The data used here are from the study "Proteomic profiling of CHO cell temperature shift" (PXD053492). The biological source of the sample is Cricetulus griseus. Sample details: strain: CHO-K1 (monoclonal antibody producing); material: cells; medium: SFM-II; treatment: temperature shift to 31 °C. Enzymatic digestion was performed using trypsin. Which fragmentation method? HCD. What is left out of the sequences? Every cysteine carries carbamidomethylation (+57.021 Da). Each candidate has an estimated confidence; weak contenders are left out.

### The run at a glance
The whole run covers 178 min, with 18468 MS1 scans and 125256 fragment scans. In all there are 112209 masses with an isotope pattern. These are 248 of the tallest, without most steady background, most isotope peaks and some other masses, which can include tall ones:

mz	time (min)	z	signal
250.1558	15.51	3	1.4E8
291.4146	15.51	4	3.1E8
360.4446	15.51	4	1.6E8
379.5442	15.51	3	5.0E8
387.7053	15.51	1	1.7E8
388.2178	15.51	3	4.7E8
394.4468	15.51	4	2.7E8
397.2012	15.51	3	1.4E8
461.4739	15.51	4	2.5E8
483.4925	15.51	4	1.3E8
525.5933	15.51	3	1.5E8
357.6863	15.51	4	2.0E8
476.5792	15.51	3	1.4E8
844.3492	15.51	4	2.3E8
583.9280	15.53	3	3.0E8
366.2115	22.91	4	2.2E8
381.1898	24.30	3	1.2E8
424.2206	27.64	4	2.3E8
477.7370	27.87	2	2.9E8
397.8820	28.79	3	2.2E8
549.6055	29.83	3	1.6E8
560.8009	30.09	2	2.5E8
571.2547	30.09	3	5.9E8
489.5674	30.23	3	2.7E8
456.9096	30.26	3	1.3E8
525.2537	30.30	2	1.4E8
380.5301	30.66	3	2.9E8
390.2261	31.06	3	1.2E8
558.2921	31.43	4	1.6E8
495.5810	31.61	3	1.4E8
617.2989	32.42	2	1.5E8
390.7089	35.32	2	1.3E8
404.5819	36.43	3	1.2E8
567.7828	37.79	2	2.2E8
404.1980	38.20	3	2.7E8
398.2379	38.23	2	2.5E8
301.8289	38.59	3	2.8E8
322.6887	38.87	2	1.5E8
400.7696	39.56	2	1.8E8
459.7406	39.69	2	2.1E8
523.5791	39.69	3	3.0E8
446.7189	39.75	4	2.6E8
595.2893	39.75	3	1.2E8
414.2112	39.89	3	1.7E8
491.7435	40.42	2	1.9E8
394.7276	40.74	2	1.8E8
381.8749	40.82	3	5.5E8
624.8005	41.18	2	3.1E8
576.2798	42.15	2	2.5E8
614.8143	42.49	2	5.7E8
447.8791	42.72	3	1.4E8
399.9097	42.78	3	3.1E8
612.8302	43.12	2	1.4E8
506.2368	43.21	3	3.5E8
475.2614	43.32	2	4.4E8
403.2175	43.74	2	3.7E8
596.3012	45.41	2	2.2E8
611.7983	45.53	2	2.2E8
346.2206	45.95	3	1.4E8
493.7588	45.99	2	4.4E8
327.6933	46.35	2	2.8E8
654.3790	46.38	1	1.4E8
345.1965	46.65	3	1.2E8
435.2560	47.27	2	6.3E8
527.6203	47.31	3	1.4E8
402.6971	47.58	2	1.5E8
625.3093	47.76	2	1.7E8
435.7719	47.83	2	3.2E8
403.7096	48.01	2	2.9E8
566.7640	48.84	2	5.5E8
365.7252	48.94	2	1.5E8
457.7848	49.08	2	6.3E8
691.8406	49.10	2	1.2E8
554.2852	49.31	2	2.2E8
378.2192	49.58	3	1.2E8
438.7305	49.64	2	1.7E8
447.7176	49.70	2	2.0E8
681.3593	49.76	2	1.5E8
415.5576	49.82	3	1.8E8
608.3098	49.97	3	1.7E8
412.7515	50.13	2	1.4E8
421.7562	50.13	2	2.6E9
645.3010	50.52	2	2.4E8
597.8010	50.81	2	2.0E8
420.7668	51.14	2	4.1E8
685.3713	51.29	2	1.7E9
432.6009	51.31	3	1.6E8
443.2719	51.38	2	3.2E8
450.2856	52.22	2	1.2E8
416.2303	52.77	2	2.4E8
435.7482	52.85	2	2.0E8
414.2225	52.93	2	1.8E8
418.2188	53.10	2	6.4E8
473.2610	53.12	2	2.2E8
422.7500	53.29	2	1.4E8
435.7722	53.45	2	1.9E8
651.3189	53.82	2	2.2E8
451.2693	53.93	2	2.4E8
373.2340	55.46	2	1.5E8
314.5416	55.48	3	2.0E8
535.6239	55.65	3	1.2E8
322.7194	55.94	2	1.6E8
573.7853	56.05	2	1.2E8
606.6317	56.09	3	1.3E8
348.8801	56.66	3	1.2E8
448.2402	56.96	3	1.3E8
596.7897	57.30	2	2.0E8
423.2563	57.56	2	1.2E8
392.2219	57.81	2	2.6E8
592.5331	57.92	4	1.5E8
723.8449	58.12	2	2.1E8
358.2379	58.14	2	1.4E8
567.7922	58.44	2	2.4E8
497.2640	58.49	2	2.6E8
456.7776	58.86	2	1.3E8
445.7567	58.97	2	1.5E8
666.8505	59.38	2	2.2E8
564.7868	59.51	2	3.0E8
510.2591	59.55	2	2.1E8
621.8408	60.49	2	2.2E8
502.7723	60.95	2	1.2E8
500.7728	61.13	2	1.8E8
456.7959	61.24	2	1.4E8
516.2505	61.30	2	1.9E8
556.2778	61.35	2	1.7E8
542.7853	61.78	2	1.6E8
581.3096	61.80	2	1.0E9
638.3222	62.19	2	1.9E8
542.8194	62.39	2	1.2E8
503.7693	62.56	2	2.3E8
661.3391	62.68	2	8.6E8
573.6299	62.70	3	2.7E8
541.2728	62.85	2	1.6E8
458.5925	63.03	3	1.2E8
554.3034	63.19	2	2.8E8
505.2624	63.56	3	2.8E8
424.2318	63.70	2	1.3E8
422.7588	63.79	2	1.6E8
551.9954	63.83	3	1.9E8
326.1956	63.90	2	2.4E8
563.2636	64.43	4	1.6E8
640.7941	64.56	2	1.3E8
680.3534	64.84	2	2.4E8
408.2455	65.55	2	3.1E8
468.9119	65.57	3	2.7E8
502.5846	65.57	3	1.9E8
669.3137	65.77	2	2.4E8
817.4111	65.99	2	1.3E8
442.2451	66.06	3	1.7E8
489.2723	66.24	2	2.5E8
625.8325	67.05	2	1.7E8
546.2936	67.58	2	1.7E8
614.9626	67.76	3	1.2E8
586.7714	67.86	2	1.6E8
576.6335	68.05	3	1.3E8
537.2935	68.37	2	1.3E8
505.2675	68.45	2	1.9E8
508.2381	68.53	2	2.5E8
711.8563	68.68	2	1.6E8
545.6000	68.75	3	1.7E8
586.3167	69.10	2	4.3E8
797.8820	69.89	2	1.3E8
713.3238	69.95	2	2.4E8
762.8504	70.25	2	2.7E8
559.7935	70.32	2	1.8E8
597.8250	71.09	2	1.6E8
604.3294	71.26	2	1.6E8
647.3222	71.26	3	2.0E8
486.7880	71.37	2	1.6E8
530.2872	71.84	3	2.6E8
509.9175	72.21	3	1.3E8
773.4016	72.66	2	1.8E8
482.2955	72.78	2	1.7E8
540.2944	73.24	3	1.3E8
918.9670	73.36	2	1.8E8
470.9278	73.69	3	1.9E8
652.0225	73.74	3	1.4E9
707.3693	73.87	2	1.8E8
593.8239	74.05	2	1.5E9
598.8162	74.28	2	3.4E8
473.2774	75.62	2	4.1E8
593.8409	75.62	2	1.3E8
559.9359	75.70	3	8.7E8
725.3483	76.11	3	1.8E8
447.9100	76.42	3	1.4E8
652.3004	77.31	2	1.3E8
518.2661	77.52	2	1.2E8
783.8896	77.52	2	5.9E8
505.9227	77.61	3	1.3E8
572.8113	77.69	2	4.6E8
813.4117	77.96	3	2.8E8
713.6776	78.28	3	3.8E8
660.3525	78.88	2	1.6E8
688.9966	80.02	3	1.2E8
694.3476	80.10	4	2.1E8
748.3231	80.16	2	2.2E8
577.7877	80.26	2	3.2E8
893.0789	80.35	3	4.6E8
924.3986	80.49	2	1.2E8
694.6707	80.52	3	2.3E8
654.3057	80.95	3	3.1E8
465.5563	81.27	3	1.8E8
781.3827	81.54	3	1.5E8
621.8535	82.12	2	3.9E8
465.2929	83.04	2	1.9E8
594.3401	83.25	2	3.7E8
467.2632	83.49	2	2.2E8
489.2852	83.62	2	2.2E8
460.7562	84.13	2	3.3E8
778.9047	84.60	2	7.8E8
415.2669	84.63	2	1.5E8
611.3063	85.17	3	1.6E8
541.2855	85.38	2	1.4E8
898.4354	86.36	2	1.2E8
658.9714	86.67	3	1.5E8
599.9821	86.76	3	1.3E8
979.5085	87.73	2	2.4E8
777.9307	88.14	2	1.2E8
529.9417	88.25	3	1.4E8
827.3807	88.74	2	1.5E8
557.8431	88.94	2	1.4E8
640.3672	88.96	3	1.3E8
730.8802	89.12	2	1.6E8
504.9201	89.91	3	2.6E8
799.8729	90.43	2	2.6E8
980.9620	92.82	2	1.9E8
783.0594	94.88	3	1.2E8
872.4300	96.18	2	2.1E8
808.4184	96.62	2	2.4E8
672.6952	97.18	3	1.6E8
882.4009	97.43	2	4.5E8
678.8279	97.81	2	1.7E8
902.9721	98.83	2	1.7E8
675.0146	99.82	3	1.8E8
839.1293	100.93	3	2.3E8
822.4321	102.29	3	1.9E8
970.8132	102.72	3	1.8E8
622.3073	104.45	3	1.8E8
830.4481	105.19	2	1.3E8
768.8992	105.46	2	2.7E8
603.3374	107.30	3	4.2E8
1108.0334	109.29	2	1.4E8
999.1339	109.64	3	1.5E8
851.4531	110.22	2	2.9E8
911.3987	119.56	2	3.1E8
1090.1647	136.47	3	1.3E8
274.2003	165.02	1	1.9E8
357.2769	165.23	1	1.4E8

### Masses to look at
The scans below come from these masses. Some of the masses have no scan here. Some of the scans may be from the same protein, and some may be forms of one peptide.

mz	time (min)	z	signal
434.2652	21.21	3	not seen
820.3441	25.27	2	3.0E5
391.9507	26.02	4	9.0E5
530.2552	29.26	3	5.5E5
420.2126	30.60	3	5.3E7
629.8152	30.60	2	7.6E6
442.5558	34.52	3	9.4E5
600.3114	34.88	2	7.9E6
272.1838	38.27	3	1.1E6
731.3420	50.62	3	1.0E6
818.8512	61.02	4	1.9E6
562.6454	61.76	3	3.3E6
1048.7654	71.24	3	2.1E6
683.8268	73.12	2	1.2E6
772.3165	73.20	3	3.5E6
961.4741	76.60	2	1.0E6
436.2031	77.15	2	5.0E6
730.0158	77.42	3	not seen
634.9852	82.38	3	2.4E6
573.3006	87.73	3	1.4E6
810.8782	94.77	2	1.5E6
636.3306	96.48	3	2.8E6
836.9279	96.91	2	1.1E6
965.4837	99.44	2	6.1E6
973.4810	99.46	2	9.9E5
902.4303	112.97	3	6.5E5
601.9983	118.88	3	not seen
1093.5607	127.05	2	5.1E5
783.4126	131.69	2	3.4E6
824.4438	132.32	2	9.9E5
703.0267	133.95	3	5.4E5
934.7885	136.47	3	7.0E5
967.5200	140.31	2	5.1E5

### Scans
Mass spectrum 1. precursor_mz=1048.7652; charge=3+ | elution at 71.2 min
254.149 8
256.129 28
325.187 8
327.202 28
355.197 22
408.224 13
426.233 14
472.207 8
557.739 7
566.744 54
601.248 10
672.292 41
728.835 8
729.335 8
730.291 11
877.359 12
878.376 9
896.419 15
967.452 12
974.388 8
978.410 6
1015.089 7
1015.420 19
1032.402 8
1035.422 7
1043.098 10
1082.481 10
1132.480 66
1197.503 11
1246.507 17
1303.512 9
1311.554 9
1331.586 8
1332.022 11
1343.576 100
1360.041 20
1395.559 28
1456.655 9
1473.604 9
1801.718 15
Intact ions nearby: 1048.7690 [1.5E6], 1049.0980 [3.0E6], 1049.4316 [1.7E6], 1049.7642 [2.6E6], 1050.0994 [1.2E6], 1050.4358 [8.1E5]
Explained peaks: 472.207 y3 | 601.248 y4 | 730.291 y5 | 877.359 y6 | 978.410 y7 | 1035.422 y8 | 1132.480 y9 | 566.744 y9^2 | 1343.576 y11 | 672.292 y11^2 | 1456.655 y12 | 728.835 y12^2 | 974.388 y17^2 | 1360.041 y28^2 | 1395.559 y29^2 | 1473.604 y31^2 | 1015.089 y32^3 | 256.129 b3 | 355.197 b4 | 426.233 b5 | 896.419 b13 | 967.452 b14 | 1082.481 b15 | 1197.503 b16 | 1311.554 b18 | 1801.718 b22 | 557.739 y9-H2O^2 | 408.224 b5-H2O | 327.202 a4 | 1043.098 precursor-NH3^3 | 254.149 int(PGV) | 325.187 int(LPN) | 729.335 y12^2 13C | 1015.420 y32^3 13C
Peptide matches:
1. TPGVAGGGGGGGAADDGGCGCLPNPGTFEECHR (0.99)
From: Translocase of outer mitochondrial membrane 40 (A0A8C2M1E3)

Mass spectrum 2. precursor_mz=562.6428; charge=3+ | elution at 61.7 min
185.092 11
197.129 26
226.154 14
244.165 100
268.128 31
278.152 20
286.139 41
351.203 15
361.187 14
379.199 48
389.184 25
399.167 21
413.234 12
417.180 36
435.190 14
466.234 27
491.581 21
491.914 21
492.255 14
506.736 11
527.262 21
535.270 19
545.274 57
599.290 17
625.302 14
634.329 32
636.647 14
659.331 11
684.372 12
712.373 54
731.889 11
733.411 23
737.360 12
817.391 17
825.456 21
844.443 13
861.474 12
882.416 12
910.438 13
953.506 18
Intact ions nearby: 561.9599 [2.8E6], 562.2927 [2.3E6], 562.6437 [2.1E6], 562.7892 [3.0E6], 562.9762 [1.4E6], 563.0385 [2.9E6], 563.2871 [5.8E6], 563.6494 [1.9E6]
Explained peaks: 535.270 y5 | 634.329 y6 | 733.411 y7 | 861.474 y8 | 599.290 b6 | 712.373 b7 | 825.456 b8 | 413.234 b8^2 | 953.506 b9 | 844.443 y8-NH3
Peptide matches:
1. RPNSGSLIQVVTTEGK (0.90)
From: Dihydropteridine reductase (Qdpr, G3HR10)

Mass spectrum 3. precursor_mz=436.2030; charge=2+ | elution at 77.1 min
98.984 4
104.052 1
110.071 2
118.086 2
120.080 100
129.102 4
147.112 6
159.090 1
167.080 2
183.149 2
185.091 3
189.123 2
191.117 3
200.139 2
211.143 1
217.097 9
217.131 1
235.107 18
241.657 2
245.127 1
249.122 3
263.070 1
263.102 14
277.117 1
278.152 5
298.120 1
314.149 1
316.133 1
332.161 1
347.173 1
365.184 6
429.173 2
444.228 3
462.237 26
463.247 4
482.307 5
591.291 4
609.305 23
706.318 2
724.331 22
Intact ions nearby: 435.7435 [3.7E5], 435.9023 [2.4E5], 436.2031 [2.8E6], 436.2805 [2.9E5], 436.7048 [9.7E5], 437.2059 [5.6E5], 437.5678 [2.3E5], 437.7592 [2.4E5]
Explained peaks: 147.112 y1 | 278.152 y2 | 365.184 y3 | 462.237 y4 | 609.305 y5 | 724.331 y6 | 263.102 b2 | 129.102 y1-H2O | 347.173 y3-H2O | 444.228 y4-H2O | 591.291 y5-H2O | 706.318 y6-H2O | 235.107 a2 | 167.080 int(PS-H2O) | 185.091 int(PS) | 217.131 int(FP-CO) | 245.127 int(FP) | 298.120 int(PSM-H2O) | 314.149 int(FPS-H2O) | 316.133 int(PSM) | 332.161 int(FPS) | 104.052 imm. M | 120.080 imm. F
Peptide matches:
1. FDFPSMK (0.99)
From: Lactoylglutathione lyase (Glo1, A0A8C2M2N2)

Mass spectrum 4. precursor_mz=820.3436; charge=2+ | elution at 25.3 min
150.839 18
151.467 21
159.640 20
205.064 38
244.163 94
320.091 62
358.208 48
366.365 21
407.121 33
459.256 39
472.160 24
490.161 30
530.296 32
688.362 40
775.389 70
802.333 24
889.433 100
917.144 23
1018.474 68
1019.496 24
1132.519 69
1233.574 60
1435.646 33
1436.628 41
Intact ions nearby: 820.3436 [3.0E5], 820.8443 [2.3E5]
Explained peaks: 244.163 y2 | 358.208 y3 | 459.256 y4 | 530.296 y5 | 688.362 y7 | 775.389 y8 | 889.433 y9 | 1018.474 y10 | 1132.519 y11 | 1233.574 y12 | 1435.646 y14 | 205.064 b2 | 320.091 b3 | 407.121 b4 | 490.161 b5-H2O
Peptide matches:
1. GM[+15.9949]DSTNENSSAATNPK (0.99)
From: RRP15-like protein (I79_000094, G3GRE9)

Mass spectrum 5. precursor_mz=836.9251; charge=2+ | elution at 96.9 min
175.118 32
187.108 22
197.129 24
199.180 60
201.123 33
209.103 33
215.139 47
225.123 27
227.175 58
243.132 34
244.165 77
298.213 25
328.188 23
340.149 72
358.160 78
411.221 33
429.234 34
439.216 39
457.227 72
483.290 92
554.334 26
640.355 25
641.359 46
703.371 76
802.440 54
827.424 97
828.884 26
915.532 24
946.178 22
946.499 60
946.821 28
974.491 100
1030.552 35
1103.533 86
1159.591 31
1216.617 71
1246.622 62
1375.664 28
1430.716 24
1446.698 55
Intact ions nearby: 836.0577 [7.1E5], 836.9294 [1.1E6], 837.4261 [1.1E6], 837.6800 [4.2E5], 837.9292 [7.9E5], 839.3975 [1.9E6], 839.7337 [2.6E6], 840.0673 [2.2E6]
Explained peaks: 244.165 y2 | 483.290 y5 | 554.334 y6 | 641.359 y7 | 827.424 y9 | 974.491 y10 | 1103.533 y11 | 1216.617 y12 | 1430.716 y14 | 243.132 b2 | 358.160 b3 | 457.227 b4 | 225.123 b2-H2O | 340.149 b3-H2O | 439.216 b4-H2O | 215.139 a2 | 429.234 a4 | 328.188 int(IDV)
Peptide matches:
1. EIDVLEFGESAPAAPK (0.99)
From: Paralemmin-1 (Palm, A0A8C2LLV4)

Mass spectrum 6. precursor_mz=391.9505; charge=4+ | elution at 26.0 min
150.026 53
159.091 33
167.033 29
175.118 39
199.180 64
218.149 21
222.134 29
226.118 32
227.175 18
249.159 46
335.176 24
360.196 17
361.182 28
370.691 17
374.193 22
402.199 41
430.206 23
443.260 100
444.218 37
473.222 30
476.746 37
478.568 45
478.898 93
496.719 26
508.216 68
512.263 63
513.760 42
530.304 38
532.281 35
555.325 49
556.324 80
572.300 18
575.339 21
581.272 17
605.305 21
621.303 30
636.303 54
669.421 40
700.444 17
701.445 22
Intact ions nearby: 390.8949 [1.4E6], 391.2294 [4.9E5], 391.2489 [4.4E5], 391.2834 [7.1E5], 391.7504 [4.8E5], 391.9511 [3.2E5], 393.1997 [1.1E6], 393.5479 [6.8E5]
Explained peaks: 218.149 y2 | 443.260 y4 | 222.134 y4^2 | 476.746 y8^2 | 512.263 y9^2 | 605.305 y10^2 | 159.091 imm. W
Peptide matches:
1. LQNWAHEKDPQAK (0.90)
From: Porphobilinogen deaminase (H671_4g12995, A0A061I1P9)

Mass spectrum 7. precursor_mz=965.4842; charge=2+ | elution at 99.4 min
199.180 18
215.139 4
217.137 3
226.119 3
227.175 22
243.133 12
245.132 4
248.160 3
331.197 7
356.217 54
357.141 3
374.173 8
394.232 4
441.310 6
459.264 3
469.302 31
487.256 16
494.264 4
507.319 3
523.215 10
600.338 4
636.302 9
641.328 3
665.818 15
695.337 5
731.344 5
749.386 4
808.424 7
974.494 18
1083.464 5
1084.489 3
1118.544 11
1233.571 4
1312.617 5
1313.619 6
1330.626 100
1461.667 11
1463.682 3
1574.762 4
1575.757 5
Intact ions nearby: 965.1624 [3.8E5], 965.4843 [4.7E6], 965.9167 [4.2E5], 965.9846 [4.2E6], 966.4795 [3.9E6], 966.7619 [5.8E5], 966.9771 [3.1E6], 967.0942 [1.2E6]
Explained peaks: 248.160 y2 | 523.215 y4 | 636.302 y5 | 749.386 y6 | 974.494 y8 | 1118.544 y10 | 1233.571 y11 | 1330.626 y12 | 665.818 y12^2 | 1461.667 y13 | 731.344 y13^2 | 1574.762 y14 | 227.175 b2 | 356.217 b3 | 469.302 b4 | 600.338 b5 | 1312.617 y12-H2O | 1313.619 y12-NH3 | 199.180 a2 | 215.139 int(IE-CO) | 217.137 int(LM-CO) | 226.119 int(PQ) | 243.133 int(IE) | 245.132 int(LM) | 357.141 int(PDGS) | 374.173 int(ELM) | 487.256 int(IELM) | 1575.757 y14 13C
Peptide matches:
1. IIELMPDGSPQIICDTK (0.99)
From: Sodium/potassium-transporting ATPase subunit beta (Atp1b3, A0A8C2M508)

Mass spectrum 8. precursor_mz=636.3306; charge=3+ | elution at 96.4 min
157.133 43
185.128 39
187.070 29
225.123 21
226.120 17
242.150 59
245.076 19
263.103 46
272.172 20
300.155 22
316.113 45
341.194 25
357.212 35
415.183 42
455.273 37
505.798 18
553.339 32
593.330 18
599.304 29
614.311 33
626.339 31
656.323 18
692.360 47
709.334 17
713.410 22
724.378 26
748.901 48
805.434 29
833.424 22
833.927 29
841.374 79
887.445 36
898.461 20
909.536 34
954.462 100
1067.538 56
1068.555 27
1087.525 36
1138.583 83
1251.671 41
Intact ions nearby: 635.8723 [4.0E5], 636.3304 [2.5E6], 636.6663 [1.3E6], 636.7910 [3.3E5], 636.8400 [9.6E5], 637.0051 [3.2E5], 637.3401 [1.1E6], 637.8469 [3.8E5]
Explained peaks: 341.194 y3 | 841.374 y7 | 954.462 y8 | 1067.538 y9 | 1138.583 y10 | 1251.671 y11 | 626.339 y11^2 | 833.424 y15^2 | 242.150 b2 | 656.323 b6 | 225.123 b2-NH3 | 316.113 int(ADE) | 415.183 int(ADEV) | 833.927 y15^2 13C
Peptide matches:
1. IQADEVIAILDQEQHGK (0.90)
From: procollagen-proline 3-dioxygenase (P3h2, A0A8C2MV81)

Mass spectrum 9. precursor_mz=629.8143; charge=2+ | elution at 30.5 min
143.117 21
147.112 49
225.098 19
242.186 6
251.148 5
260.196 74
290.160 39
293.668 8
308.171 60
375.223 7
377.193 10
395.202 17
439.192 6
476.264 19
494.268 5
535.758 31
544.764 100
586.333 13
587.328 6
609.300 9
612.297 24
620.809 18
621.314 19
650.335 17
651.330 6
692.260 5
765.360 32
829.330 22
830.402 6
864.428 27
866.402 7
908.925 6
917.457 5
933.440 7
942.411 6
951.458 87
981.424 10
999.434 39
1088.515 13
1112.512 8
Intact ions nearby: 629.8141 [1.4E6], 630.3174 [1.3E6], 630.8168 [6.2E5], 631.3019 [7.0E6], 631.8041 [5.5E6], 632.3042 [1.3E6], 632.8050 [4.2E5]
Explained peaks: 147.112 y1 | 260.196 y2 | 375.223 y3 | 650.335 y6 | 765.360 y7 | 864.428 y8 | 951.458 y9 | 1088.515 y10 | 544.764 y10^2 | 308.171 b3 | 395.202 b4 | 494.268 b5 | 609.300 b6 | 999.434 b10 | 1112.512 b11 | 242.186 y2-H2O | 933.440 y9-H2O | 535.758 y10-H2O^2 | 290.160 b3-H2O | 377.193 b4-H2O | 866.402 b9-H2O | 981.424 b10-H2O | 143.117 a2 | 620.809 precursor-H2O^2 | 225.098 int(HS) | 251.148 int(IH) | 439.192 int(HSVD) | 621.314 precursor-H2O^2 13C
Peptide matches:
1. GIHSVDSSTDIK (0.99)
From: Lysosome-associated membrane glycoprotein 1 (LAMP1, P49129)

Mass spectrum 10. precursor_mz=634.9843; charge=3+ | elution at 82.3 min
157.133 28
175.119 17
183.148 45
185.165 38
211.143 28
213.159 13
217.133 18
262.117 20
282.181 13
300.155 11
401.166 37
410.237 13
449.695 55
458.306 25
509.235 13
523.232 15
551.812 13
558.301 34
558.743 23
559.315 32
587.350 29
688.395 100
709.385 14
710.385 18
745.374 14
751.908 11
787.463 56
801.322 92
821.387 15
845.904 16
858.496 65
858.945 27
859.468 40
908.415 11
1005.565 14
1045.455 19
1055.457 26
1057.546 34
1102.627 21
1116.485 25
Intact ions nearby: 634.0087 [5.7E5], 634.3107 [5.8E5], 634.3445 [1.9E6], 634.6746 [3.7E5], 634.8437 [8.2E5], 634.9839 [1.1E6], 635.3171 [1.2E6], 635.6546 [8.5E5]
Explained peaks: 175.119 y1 | 458.306 y4 | 587.350 y5 | 688.395 y6 | 787.463 y7 | 858.496 y8 | 1005.565 y9 | 1102.627 y10 | 551.812 y10^2 | 801.322 b7 | 401.166 b7^2 | 449.695 b8^2 | 1045.455 b9 | 523.232 b9^2 | 1116.485 b10 | 558.743 b10^2 | 509.235 b5-NH3 | 185.165 int(IV-CO) | 213.159 int(IV)
Peptide matches:
1. RPSANCDPFAVTEAIVR (0.99)
From: Glutamine synthetase (Glul, A0A9J7JS16)
Likely also present: PLAQLADPWQK, charge 2, m/z 633.84; its peaks: 211.143 b2 | 282.181 b3 | 410.237 b4 | 558.301 y4 | 709.385 b7

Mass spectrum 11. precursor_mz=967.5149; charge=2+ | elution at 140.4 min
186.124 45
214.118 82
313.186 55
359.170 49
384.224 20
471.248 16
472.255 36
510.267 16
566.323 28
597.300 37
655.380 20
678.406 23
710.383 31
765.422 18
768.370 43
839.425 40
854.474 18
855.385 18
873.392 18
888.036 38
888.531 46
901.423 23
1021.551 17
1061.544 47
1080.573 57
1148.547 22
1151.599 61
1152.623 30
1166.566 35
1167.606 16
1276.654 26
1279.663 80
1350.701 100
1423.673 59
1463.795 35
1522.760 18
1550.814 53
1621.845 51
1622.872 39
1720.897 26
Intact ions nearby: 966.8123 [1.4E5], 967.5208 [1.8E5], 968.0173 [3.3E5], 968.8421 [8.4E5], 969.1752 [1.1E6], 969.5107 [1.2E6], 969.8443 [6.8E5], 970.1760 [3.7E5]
Explained peaks: 510.267 y4 | 597.300 y5 | 710.383 y6 | 839.425 y7 | 1080.573 y9 | 1151.599 y10 | 1279.663 y11 | 1350.701 y12 | 1463.795 y13 | 1550.814 y14 | 1621.845 y15 | 1720.897 y16 | 214.118 b2 | 313.186 b3 | 384.224 b4 | 471.248 b5 | 655.380 b7 | 854.474 b9 | 566.323 b6-H2O | 765.422 b8-H2O | 186.124 a2
Peptide matches:
1. NVVASLAQALQELSTSFR (0.99)
From: Syntaxin-16 (Stx16, A0A8C2N3E8)

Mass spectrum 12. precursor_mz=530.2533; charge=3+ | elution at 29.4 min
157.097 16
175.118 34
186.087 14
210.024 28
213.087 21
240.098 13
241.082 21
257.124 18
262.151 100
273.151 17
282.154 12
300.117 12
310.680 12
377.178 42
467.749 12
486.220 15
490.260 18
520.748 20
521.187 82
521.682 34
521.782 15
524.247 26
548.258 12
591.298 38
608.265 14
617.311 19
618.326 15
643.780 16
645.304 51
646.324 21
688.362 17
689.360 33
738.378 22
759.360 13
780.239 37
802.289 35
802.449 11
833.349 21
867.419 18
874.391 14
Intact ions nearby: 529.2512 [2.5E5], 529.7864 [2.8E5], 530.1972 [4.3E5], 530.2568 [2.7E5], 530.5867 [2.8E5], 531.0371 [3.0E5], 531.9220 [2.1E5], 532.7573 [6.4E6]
Explained peaks: 738.378 y7 | 867.419 y8 | 591.298 b5 | 608.265 b10^2 | 643.780 b11^2 | 524.247 precursor-H2O^3
Peptide matches:
1. EARPHMESYNAGVK (0.90)
From: procollagen-proline 3-dioxygenase (P3h2, A0A8C2MV81)

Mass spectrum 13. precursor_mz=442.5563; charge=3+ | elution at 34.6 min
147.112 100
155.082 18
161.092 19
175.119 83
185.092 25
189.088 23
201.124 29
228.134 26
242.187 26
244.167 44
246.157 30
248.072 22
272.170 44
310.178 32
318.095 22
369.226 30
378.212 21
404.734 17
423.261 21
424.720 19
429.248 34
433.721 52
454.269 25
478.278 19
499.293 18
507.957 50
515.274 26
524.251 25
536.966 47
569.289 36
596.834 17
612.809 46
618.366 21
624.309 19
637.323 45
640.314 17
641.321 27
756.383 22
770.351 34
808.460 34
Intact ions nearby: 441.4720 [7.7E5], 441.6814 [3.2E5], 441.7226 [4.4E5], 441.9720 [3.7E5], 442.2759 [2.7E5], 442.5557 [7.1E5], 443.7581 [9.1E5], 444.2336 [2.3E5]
Explained peaks: 147.112 y1 | 310.178 y2 | 423.261 y3 | 808.460 y6 | 404.734 y6^2 | 454.269 y7^2 | 569.289 y9^2 | 612.809 y10^2 | 189.088 b2 | 161.092 a2 | 318.095 int(SDD) | 499.293 int(KEQI)
Peptide matches:
1. TSDDVKEQIYK (0.99)
From: a variant or close relative of Small ribosomal subunit protein uS15 (RPS13, Q9WVH0)

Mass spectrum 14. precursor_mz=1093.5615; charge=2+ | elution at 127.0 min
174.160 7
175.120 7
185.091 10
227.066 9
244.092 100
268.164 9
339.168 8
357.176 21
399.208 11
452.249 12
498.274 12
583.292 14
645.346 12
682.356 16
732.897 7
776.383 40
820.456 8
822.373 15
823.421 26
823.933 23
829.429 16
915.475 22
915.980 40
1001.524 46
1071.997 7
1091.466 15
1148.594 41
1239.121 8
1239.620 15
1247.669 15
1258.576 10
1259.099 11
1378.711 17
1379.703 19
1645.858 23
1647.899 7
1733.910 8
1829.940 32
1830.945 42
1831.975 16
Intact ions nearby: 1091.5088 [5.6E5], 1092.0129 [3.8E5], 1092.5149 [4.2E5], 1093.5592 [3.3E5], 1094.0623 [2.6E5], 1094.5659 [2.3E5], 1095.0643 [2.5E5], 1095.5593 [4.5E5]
Explained peaks: 776.383 y7 | 1001.524 y9 | 1148.594 y10 | 1247.669 y11 | 1378.711 y12 | 1645.858 y15 | 1829.940 y17 | 915.475 y17^2 | 244.092 b2 | 357.176 b3 | 227.066 b2-NH3 | 339.168 b3-H2O | 185.091 int(PS) | 268.164 int(PGL) | 399.208 int(PGLM) | 452.249 int(PSPGL) | 498.274 int(PGLMV) | 583.292 int(PSPGLM) | 915.980 y17^2 13C | 1379.703 y12 13C | 1830.945 y17 13C
Peptide matches:
1. DQIPSPGLMVFPKPPSALEY (0.90)
From: Sodium/potassium-transporting ATPase subunit beta (Atp1b3, A0A8C2M508)

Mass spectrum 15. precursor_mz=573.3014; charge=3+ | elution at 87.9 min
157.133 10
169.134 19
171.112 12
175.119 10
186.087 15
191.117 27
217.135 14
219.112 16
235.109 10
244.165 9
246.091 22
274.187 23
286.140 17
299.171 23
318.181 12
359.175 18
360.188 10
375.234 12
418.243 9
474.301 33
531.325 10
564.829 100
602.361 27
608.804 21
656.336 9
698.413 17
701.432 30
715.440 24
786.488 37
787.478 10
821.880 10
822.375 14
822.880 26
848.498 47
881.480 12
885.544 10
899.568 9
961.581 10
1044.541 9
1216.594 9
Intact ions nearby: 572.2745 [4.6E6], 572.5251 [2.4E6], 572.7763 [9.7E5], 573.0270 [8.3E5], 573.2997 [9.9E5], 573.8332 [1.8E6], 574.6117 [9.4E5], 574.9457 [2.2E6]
Explained peaks: nothing assigned
Peptide matches: no confident match

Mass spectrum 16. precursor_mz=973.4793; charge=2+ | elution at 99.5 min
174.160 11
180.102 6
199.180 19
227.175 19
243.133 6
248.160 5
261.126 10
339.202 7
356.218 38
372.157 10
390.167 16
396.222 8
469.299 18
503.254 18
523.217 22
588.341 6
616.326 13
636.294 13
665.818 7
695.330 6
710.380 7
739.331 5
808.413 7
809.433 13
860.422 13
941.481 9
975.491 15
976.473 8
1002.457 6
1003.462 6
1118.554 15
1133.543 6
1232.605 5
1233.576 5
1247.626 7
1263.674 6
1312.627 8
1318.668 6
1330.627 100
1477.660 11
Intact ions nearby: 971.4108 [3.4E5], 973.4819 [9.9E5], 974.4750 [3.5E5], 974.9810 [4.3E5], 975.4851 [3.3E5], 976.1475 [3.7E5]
Compared with scan 7, this peptide measures about 15.99 Da heavier. The peaks in common include that scan's b4, y2, y4, y5, y10, y11, y12 and y12^2. Moved by the same mass, divided by the ion's charge: scan 7's y13 to 1477.660, y13^2 to 739.331.
Explained peaks: 248.160 y2 | 523.217 y4 | 636.294 y5 | 1118.554 y10 | 1233.576 y11 | 1330.627 y12 | 665.818 y12^2 | 1477.660 y13 | 739.331 y13^2 | 227.175 b2 | 356.218 b3 | 469.299 b4 | 860.422 y7-NH3 | 1312.627 y12-H2O | 199.180 a2 | 941.481 precursor-CH4SO^2 | 243.133 int(IE) | 261.126 int(LM[+15.9949]) | 339.202 int(PQI) | 372.157 int(ELM[+15.9949]-H2O) | 390.167 int(ELM[+15.9949]) | 503.254 int(IELM[+15.9949])
Peptide matches:
1. IIELM[+15.9949]PDGSPQIICDTK (0.99)
From: Sodium/potassium-transporting ATPase subunit beta (Atp1b3, A0A8C2M508)

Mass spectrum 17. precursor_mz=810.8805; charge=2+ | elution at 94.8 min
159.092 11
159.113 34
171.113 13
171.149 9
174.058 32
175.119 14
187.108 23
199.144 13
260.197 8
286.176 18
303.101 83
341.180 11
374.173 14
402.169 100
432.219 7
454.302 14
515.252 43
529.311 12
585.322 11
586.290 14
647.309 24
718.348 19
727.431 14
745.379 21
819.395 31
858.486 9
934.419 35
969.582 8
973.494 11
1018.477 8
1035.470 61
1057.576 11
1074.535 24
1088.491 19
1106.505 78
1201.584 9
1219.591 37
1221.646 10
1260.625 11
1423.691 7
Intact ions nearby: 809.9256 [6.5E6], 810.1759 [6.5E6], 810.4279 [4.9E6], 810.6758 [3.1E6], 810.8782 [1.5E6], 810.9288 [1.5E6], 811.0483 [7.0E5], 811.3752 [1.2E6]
Explained peaks: 175.119 y1 | 432.219 y3 | 647.309 y5 | 718.348 y6 | 819.395 y7 | 934.419 y8 | 1035.470 y9 | 1106.505 y10 | 1219.591 y11 | 174.058 b1 | 303.101 b2 | 402.169 b3 | 515.252 b4 | 586.290 b5 | 1088.491 y10-H2O | 1201.584 y11-H2O | 374.173 a3 | 286.176 int(LAT)
Peptide matches:
1. [+42.0106]-MEVLATDTASQQER (0.99)
From: Paralemmin-1 (Palm, A0A8C2LLV4)

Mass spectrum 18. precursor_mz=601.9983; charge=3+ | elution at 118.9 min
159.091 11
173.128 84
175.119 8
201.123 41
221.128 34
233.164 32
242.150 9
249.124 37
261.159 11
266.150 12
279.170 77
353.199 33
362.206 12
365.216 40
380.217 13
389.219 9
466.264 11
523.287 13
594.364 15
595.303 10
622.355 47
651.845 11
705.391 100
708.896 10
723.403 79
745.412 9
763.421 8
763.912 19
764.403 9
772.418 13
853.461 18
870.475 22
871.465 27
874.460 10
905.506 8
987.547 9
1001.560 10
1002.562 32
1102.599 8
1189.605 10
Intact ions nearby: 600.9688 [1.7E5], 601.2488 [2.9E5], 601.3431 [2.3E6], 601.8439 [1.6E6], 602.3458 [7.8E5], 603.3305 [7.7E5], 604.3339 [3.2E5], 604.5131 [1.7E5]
Explained peaks: 175.119 y1 | 745.412 y6 | 874.460 y7 | 987.547 y8 | 1189.605 y10 | 595.303 y10^2 | 651.845 y11^2 | 772.418 y13^2 | 261.159 b2 | 389.219 b3 | 763.421 y13-H2O^2 | 763.912 y13-NH3^2 | 233.164 a2
Peptide matches:
1. FLQLLSDLEELEAKR (0.99)
From: Vacuolar ATPase assembly protein VMA22 (Ccdc115, G3HXE0)

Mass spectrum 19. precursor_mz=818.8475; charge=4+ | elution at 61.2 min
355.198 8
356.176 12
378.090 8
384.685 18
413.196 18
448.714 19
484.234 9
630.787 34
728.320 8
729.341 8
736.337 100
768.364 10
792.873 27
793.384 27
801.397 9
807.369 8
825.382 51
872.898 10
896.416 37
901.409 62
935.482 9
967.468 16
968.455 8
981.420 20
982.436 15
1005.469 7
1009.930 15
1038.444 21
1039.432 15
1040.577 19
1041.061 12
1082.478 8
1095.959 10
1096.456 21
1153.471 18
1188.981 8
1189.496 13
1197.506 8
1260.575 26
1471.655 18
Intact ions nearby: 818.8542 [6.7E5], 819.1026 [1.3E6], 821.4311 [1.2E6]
Relative to scan 1, the neutral mass is about 128.09 Da heavier. The peaks in common include that scan's b4, b13, b14, b15 and b16. Moved by the same mass, divided by the ion's charge: that scan's y4 to 729.341 (y5 here), y6 to 1005.469 (y7 here), y9 to 1260.575 (y10 here), y9^2 to 630.787 (y10^2 here), y11 to 1471.655 (y12 here).
Explained peaks: 729.341 y5 | 1005.469 y7 | 1260.575 y10 | 630.787 y10^2 | 1471.655 y12 | 736.337 y12^2 | 792.873 y13^2 | 872.898 y14^2 | 901.409 y15^2 | 981.420 y16^2 | 1009.930 y17^2 | 1038.444 y18^2 | 1095.959 y19^2 | 1153.471 y20^2 | 1188.981 y21^2 | 355.198 b4 | 768.364 b11 | 825.382 b12 | 896.416 b13 | 967.468 b14 | 1082.478 b15 | 1197.506 b16 | 356.176 y5-H2O^2 | 807.369 b12-H2O | 378.090 int(CGC) | 1096.456 y19^2 13C
Peptide matches:
1. TPGVAGGGGGGGAADDGGCGCLPNPGTFEECHRK (0.75)
2. PTGVAGGGGGGGAADDGGCGCLPNPGTFEECHRK (0.15)
These differ by one swap of neighbours.
From: Translocase of outer mitochondrial membrane 40 (A0A8C2M1E3), if the peptide is right

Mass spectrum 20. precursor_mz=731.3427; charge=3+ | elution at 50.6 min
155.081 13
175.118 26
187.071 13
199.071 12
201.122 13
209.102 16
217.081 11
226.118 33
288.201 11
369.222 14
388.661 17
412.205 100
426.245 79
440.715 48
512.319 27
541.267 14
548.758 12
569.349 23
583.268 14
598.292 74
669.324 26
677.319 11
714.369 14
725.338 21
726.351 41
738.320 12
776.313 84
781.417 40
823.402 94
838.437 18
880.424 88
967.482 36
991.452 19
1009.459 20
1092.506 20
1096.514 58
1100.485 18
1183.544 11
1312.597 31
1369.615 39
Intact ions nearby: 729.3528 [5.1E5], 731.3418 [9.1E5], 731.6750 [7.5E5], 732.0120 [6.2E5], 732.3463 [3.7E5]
Explained peaks: 175.118 y1 | 369.222 y3 | 426.245 y4 | 541.267 y5 | 598.292 y6 | 669.324 y7 | 726.351 y8 | 823.402 y9 | 412.205 y9^2 | 880.424 y10 | 440.715 y10^2 | 1009.459 y11 | 512.319 b4 | 781.417 b7 | 838.437 b8 | 967.482 b9 | 1096.514 b10 | 548.758 b10^2 | 1183.544 b11 | 1312.597 b12 | 1369.615 b13 | 991.452 y11-H2O | 725.338 precursor-H2O^3 | 155.081 int(GP) | 187.071 int(GE) | 199.071 int(ES-H2O) | 217.081 int(ES) | 226.118 int(PGA)
Peptide matches:
1. LRELGPDGEESEGPGAGDGPPR (0.99)
From: Negative elongation factor E (Nelfe, A0A8C2MDK0)

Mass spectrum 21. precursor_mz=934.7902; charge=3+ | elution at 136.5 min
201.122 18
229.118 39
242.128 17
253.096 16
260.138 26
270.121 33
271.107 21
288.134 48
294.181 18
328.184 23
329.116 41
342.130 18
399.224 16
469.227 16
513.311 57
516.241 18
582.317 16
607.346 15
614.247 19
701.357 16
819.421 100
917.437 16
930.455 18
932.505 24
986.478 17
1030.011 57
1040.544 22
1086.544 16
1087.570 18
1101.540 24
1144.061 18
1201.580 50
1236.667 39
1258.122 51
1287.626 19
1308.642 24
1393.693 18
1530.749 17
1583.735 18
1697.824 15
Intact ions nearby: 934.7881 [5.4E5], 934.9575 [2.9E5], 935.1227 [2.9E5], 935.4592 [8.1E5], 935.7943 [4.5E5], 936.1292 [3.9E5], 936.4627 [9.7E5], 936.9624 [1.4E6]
Explained peaks: 294.181 y2 | 607.346 y5 | 819.421 y7 | 932.505 y8 | 1393.693 y12 | 1530.749 y13 | 930.455 y16^2 | 1030.011 y18^2 | 1086.544 y19^2 | 1144.061 y20^2 | 1201.580 y21^2 | 1258.122 y22^2 | 1308.642 y23^2 | 288.134 b2 | 516.241 b4 | 270.121 b2-H2O | 260.138 a2 | 201.122 int(SL) | 229.118 int(ID) | 342.130 int(PDE)
Peptide matches:
1. WTIDDIAQSLEHCTSLLPDELAFK (0.99)
From: Pseudouridylate synthase TRUB1 (Trub1, G3IET4)

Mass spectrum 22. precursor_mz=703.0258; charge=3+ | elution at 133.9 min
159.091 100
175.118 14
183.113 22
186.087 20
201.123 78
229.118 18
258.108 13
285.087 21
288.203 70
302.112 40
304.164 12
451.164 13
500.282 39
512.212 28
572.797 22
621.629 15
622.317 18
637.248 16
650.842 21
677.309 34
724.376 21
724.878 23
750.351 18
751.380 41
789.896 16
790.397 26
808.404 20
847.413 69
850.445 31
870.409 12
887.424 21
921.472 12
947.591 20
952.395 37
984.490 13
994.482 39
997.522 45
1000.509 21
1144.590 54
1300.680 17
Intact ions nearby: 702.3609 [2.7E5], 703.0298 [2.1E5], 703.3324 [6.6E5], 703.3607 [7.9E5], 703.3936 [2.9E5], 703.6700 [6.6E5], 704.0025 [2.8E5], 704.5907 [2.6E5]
Explained peaks: 677.309 y6 | 790.397 y7 | 847.413 y8 | 994.482 y9 | 887.424 b9 | 1000.509 b10 | 201.123 y2-NH3
Peptide matches:
1. GPYDVANLGLLFGLSENEAK (0.90)
From: Ribonuclease P protein subunit p30 (Rpp30, G3H3V1)

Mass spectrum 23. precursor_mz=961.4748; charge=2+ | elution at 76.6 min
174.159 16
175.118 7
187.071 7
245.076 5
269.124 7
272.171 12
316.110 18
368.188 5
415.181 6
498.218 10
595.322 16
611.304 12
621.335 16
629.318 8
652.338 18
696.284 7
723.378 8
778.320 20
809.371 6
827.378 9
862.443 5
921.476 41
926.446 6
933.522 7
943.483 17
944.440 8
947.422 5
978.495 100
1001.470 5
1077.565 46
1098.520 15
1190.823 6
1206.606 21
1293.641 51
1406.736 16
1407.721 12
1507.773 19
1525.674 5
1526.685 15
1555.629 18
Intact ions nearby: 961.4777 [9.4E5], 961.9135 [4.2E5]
Explained peaks: 175.118 y1 | 272.171 y2 | 595.322 y5 | 652.338 y6 | 723.378 y7 | 921.476 y9 | 978.495 y10 | 1077.565 y11 | 1206.606 y12 | 1293.641 y13 | 1406.736 y14 | 1507.773 y15 | 187.071 b2 | 316.110 b3 | 415.181 b4 | 629.318 b6 | 944.440 b9 | 1001.470 b10 | 1098.520 b11 | 498.218 b5-H2O | 611.304 b6-H2O | 827.378 b8-H2O | 926.446 b9-H2O | 245.076 int(DE)
Peptide matches:
1. ADEVTLSEVGPTAGPPEPR (0.99)
From: Paralemmin-1 (Palm, A0A8C2LLV4)

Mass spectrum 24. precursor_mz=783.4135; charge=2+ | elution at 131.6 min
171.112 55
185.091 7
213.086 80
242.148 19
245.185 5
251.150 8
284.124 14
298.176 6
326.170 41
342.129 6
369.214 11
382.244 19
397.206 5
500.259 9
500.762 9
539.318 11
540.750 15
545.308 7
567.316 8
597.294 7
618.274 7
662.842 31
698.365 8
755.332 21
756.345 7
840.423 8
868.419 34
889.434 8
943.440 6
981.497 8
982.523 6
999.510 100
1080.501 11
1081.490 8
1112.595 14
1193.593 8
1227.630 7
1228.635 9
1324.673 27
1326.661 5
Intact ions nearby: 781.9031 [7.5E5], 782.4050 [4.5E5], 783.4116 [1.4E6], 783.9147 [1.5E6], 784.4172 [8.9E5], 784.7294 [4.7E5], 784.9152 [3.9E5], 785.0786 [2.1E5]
Explained peaks: 245.185 y2 | 382.244 y3 | 545.308 y4 | 999.510 y8 | 500.259 y8^2 | 1112.595 y9 | 1227.630 y10 | 1324.673 y11 | 662.842 y11^2 | 698.365 y12^2 | 171.112 b2 | 242.148 b3 | 567.316 b6 | 981.497 y8-H2O | 539.318 a6 | 185.091 int(PD-CO) | 213.086 int(PD) | 251.150 int(HL) | 284.124 int(APD) | 326.170 int(PDL) | 342.129 int(PED) | 397.206 int(LAPD) | 618.274 int(PEDLY) | 755.332 int(PEDLYH) | 500.762 y8^2 13C | 1228.635 y10 13C
Peptide matches:
1. GLAPDLPEDLYHLI (0.60)
2. GLAPDIPEDLYHLI (0.35)
These differ only by I and L, which have the same mass.
From: Small ribosomal subunit protein uS15 (RPS13, Q9WVH0)

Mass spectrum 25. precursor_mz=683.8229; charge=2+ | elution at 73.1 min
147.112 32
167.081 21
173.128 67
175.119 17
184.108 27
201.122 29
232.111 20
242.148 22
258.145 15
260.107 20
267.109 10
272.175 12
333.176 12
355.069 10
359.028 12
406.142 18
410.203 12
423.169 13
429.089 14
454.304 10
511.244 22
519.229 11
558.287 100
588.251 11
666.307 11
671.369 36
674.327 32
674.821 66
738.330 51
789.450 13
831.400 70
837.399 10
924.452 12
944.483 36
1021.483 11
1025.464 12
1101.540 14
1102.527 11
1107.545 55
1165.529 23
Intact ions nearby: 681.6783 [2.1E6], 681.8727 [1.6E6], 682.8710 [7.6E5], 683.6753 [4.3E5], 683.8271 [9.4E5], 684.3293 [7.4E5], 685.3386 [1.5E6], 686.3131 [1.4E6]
Explained peaks: 147.112 y1 | 333.176 y3 | 558.287 y5 | 671.369 y6 | 831.400 y7 | 944.483 y8 | 1107.545 y9 | 260.107 b2 | 423.169 b3 | 258.145 y2-H2O | 406.142 b3-NH3 | 519.229 b4-NH3 | 232.111 a2 | 674.821 precursor-H2O^2
Peptide matches:
1. QMYLCLPQGEK (0.99)
From: Glutamine synthetase (Glul, A0A9J7JS16)

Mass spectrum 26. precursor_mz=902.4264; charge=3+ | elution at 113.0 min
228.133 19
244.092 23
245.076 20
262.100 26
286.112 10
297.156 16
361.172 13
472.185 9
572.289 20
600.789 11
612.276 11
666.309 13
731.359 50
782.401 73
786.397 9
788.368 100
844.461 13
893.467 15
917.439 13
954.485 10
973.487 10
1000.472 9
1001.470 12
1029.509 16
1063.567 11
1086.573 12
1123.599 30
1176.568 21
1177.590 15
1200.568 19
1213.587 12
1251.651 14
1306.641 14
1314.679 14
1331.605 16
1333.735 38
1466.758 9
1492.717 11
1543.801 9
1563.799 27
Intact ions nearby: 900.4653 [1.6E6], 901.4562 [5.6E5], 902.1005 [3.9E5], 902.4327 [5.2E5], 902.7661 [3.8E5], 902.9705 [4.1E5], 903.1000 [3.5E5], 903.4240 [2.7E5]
Explained peaks: 731.359 y6 | 788.368 y7 | 1029.509 y9 | 1176.568 y10 | 786.397 b8 | 917.439 b9 | 1213.587 b12 | 1000.472 y17-H2O^2 | 297.156 int(PAQ) | 612.276 int(PAQWE)
Peptide matches:
1. ITGTNAEVMPAQWEFQIGPCEGIR via the M+1 peak (0.70)
2. ITGTNAEVMPAQ[+0.9840]WEFQIGPCEGIR (0.05)
From: Glutamine synthetase (Glul, A0A9J7JS16), if the peptide is right

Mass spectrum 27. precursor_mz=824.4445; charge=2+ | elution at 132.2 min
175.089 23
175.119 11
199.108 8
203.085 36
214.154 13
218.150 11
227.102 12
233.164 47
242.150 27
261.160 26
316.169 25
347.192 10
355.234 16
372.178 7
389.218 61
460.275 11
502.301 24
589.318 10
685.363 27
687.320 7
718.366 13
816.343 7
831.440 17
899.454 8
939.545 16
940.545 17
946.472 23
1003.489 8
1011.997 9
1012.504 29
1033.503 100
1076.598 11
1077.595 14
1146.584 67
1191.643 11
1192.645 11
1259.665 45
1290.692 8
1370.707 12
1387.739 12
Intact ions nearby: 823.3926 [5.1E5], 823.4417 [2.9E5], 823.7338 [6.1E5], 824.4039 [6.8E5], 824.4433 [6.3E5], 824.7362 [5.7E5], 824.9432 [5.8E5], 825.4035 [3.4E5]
Against scan 18, the neutral mass is about 156.10 Da lighter. Shared peaks include scan 18's b2 and b3. Shifted by that mass: scan 18's y6 to 589.318 (y5 here), y7 to 718.366 (y6 here), y8 to 831.440 (y7 here), y10 to 1033.503 (y9 here).
Explained peaks: 218.150 y2 | 347.192 y3 | 460.275 y4 | 589.318 y5 | 718.366 y6 | 831.440 y7 | 946.472 y8 | 1033.503 y9 | 1146.584 y10 | 1259.665 y11 | 1387.739 y12 | 261.160 b2 | 389.218 b3 | 502.301 b4 | 1370.707 y12-NH3 | 685.363 y12-H2O^2 | 233.164 a2 | 214.154 int(LQ-CO) | 242.150 int(LQ) | 355.234 int(LQL) | 372.178 int(LEE)
Peptide matches:
1. FLQLLSDLEELEAK (0.99)
From: Vacuolar ATPase assembly protein VMA22 (Ccdc115, G3HXE0)

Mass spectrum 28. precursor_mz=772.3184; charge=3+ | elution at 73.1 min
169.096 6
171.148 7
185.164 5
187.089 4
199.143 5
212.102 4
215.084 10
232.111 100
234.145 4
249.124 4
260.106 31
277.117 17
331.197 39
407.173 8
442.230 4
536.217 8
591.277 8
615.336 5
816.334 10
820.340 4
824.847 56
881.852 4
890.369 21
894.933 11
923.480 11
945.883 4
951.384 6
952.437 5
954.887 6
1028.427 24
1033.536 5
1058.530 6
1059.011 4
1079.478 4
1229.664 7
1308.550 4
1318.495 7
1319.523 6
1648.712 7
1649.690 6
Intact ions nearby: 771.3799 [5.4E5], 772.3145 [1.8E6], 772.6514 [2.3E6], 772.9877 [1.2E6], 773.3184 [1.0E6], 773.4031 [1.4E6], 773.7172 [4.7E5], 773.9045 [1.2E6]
Explained peaks: 234.145 y2 | 331.197 y3 | 591.277 y5 | 820.340 y7 | 951.384 y8 | 1079.478 y9 | 1308.550 y11 | 1648.712 y14 | 824.847 y14^2 | 890.369 y15^2 | 954.887 y16^2 | 1028.427 y17^2 | 260.106 b2 | 407.173 b3 | 536.217 b4 | 442.230 y4-H2O | 816.334 y14-NH3^2 | 881.852 y15-NH3^2 | 945.883 y16-H2O^2 | 232.111 a2 | 212.102 int(PN) | 249.124 int(FE-CO) | 277.117 int(FE)
Peptide matches:
1. CVFEMPNENDKMNDMEPSK (0.99)
From: a variant or close relative of Vesicle-associated membrane protein-associated protein A (Vapa, A0A9J7FD42)

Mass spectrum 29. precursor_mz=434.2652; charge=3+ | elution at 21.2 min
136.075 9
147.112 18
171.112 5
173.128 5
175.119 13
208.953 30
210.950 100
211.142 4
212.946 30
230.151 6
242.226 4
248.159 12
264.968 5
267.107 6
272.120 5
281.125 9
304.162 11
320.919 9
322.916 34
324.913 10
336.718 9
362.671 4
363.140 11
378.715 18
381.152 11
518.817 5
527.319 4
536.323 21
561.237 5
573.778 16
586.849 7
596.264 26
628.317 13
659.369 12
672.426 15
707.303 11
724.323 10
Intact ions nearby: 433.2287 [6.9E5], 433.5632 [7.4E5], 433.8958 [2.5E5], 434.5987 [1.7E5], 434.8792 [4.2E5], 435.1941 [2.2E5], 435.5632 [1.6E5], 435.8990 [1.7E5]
Explained peaks: 147.112 y1 | 248.159 y2 | 672.426 y6 | 336.718 y6^2 | 536.323 y10^2 | 586.849 y11^2 | 230.151 b2 | 527.319 b10^2
Peptide matches:
1. KTPSSKPTILTK (0.90)
From: RRP15-like protein (I79_000094, G3GRE9)

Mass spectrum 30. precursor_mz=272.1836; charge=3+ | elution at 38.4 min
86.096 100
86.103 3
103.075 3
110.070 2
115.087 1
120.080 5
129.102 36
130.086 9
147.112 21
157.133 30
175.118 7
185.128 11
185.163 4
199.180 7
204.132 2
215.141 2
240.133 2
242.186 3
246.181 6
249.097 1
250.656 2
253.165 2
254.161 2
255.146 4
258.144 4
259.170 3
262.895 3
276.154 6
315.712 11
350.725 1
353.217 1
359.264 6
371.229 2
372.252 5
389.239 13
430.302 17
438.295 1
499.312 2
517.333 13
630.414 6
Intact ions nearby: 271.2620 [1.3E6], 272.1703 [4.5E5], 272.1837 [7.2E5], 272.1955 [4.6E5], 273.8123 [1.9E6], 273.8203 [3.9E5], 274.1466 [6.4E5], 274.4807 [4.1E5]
Explained peaks: 147.112 y1 | 276.154 y2 | 389.239 y3 | 517.333 y4 | 259.170 y4^2 | 630.414 y5 | 315.712 y5^2 | 372.252 y6^2 | 185.128 b2 | 129.102 y1-H2O | 130.086 y1-NH3 | 258.144 y2-H2O | 371.229 y3-H2O | 250.656 y4-NH3^2 | 157.133 a2 | 242.186 int(LK) | 86.096 imm. L/I
Peptide matches:
1. ALLKLEK (0.99)
From: COP9 signalosome complex subunit 1 (Gps1, A0A9J7JXS8)

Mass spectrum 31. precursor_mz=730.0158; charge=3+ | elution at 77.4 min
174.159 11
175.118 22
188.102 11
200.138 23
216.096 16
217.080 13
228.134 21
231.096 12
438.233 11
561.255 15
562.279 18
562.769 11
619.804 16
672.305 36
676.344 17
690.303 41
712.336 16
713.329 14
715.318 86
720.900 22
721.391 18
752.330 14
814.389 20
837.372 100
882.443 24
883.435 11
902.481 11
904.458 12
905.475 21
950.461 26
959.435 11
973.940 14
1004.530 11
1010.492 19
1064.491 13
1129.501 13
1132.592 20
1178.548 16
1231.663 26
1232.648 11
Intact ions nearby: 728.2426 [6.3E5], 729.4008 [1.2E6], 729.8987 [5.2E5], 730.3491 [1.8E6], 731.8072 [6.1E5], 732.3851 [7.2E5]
Explained peaks: 175.118 y1 | 561.255 y4 | 690.303 y5 | 837.372 y6 | 950.461 y7 | 1064.491 y8 | 1178.548 y9 | 216.096 b2 | 672.305 b6 | 882.443 b8 | 1010.492 b9 | 562.769 b10^2 | 619.804 b11^2 | 676.344 b12^2 | 814.389 b14^2 | 752.330 b7-NH3 | 188.102 a2 | 200.138 int(NL-CO) | 228.134 int(NL)
Peptide matches:
1. NTTAHFPIQNNLFEEQER (0.99)
From: TRAF-type zinc finger domain-containing protein 1 (H671_4g11811, A0A061I8Z0)

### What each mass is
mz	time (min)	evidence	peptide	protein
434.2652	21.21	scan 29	KTPSSKPTILTK	RRP15-like protein (G3GRE9)
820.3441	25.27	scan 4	GM[+15.9949]DSTNENSSAATNPK	RRP15-like protein (G3GRE9)
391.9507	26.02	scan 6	LQNWAHEKDPQAK	Porphobilinogen deaminase (A0A061I1P9)
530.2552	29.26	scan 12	EARPHMESYNAGVK	P3h2
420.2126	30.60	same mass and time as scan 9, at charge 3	GIHSVDSSTDIK	LAMP1
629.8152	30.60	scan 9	GIHSVDSSTDIK	LAMP1
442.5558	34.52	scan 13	TSDDVKEQIYK	a variant or close relative of RPS13
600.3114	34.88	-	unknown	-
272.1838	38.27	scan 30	ALLKLEK	Gps1
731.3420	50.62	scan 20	LRELGPDGEESEGPGAGDGPPR	Nelfe
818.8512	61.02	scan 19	TPGVAGGGGGGGAADDGGCGCLPNPGTFEECHRK (uncertain)	Translocase of outer mitochondrial membrane 40 (A0A8C2M1E3), if the peptide is right
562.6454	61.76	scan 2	RPNSGSLIQVVTTEGK	Qdpr
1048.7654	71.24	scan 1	TPGVAGGGGGGGAADDGGCGCLPNPGTFEECHR	Translocase of outer mitochondrial membrane 40 (A0A8C2M1E3)
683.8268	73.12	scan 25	QMYLCLPQGEK	Glul
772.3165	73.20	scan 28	CVFEMPNENDKMNDMEPSK	a variant or close relative of Vapa
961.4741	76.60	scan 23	ADEVTLSEVGPTAGPPEPR	Palm
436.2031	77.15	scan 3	FDFPSMK	Glo1
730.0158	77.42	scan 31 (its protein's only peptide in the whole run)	NTTAHFPIQNNLFEEQER	TRAF-type zinc finger domain-containing protein 1 (A0A061I8Z0) (rests on one peptide)
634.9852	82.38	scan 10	RPSANCDPFAVTEAIVR	Glul
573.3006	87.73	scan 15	unknown	-
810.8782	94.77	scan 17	[+42.0106]-MEVLATDTASQQER	Palm
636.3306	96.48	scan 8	IQADEVIAILDQEQHGK	P3h2
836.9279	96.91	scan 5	EIDVLEFGESAPAAPK	Palm
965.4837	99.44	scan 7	IIELMPDGSPQIICDTK	Atp1b3
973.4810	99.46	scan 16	IIELM[+15.9949]PDGSPQIICDTK	Atp1b3
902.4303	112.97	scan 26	ITGTNAEVMPAQWEFQIGPCEGIR via the M+1 peak (uncertain)	Glul, if the peptide is right
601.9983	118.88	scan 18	FLQLLSDLEELEAKR	Ccdc115
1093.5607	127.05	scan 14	DQIPSPGLMVFPKPPSALEY	Atp1b3
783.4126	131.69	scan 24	GLAPDLPEDLYHLI (I or L uncertain)	RPS13
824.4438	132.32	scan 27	FLQLLSDLEELEAK	Ccdc115
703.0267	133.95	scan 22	GPYDVANLGLLFGLSENEAK	Rpp30
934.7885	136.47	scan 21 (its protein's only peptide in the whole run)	WTIDDIAQSLEHCTSLLPDELAFK	Trub1 (rests on one peptide)
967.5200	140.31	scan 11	NVVASLAQALQELSTSFR	Stx16

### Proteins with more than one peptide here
- Scans 4 and 29: 2 peptides of RRP15-like protein (I79_000094, G3GRE9). These scans cover residues 205-216 and 318-333 of its 380 residues.
- Scans 5, 17 and 23: 3 peptides of Paralemmin-1 (Palm, A0A8C2LLV4). These scans cover residues 1-14, 94-109 and 239-257 of its 384 residues.
- Scans 7, 14 and 16: 2 peptides of Sodium/potassium-transporting ATPase subunit beta (Atp1b3, A0A8C2M508). These scans cover residues 74-93 and 178-194 of its 279 residues.
- Scans 8 and 12: 2 peptides of procollagen-proline 3-dioxygenase (P3h2, A0A8C2MV81). These scans cover residues 202-215 and 677-693 of its 704 residues.
- Scans 10 and 25: 2 peptides of Glutamine synthetase (Glul, A0A9J7JS16). These scans cover residues 15-25 and 341-357 of its 373 residues. Scan 26 may belong here too.
- Scans 13 and 24: 2 peptides of Small ribosomal subunit protein uS15 (RPS13, Q9WVH0) or of its close relatives.
- Scans 18 and 27: 2 peptides of Vacuolar ATPase assembly protein VMA22 (Ccdc115, G3HXE0). These scans cover residues 14-28 of its 180 residues.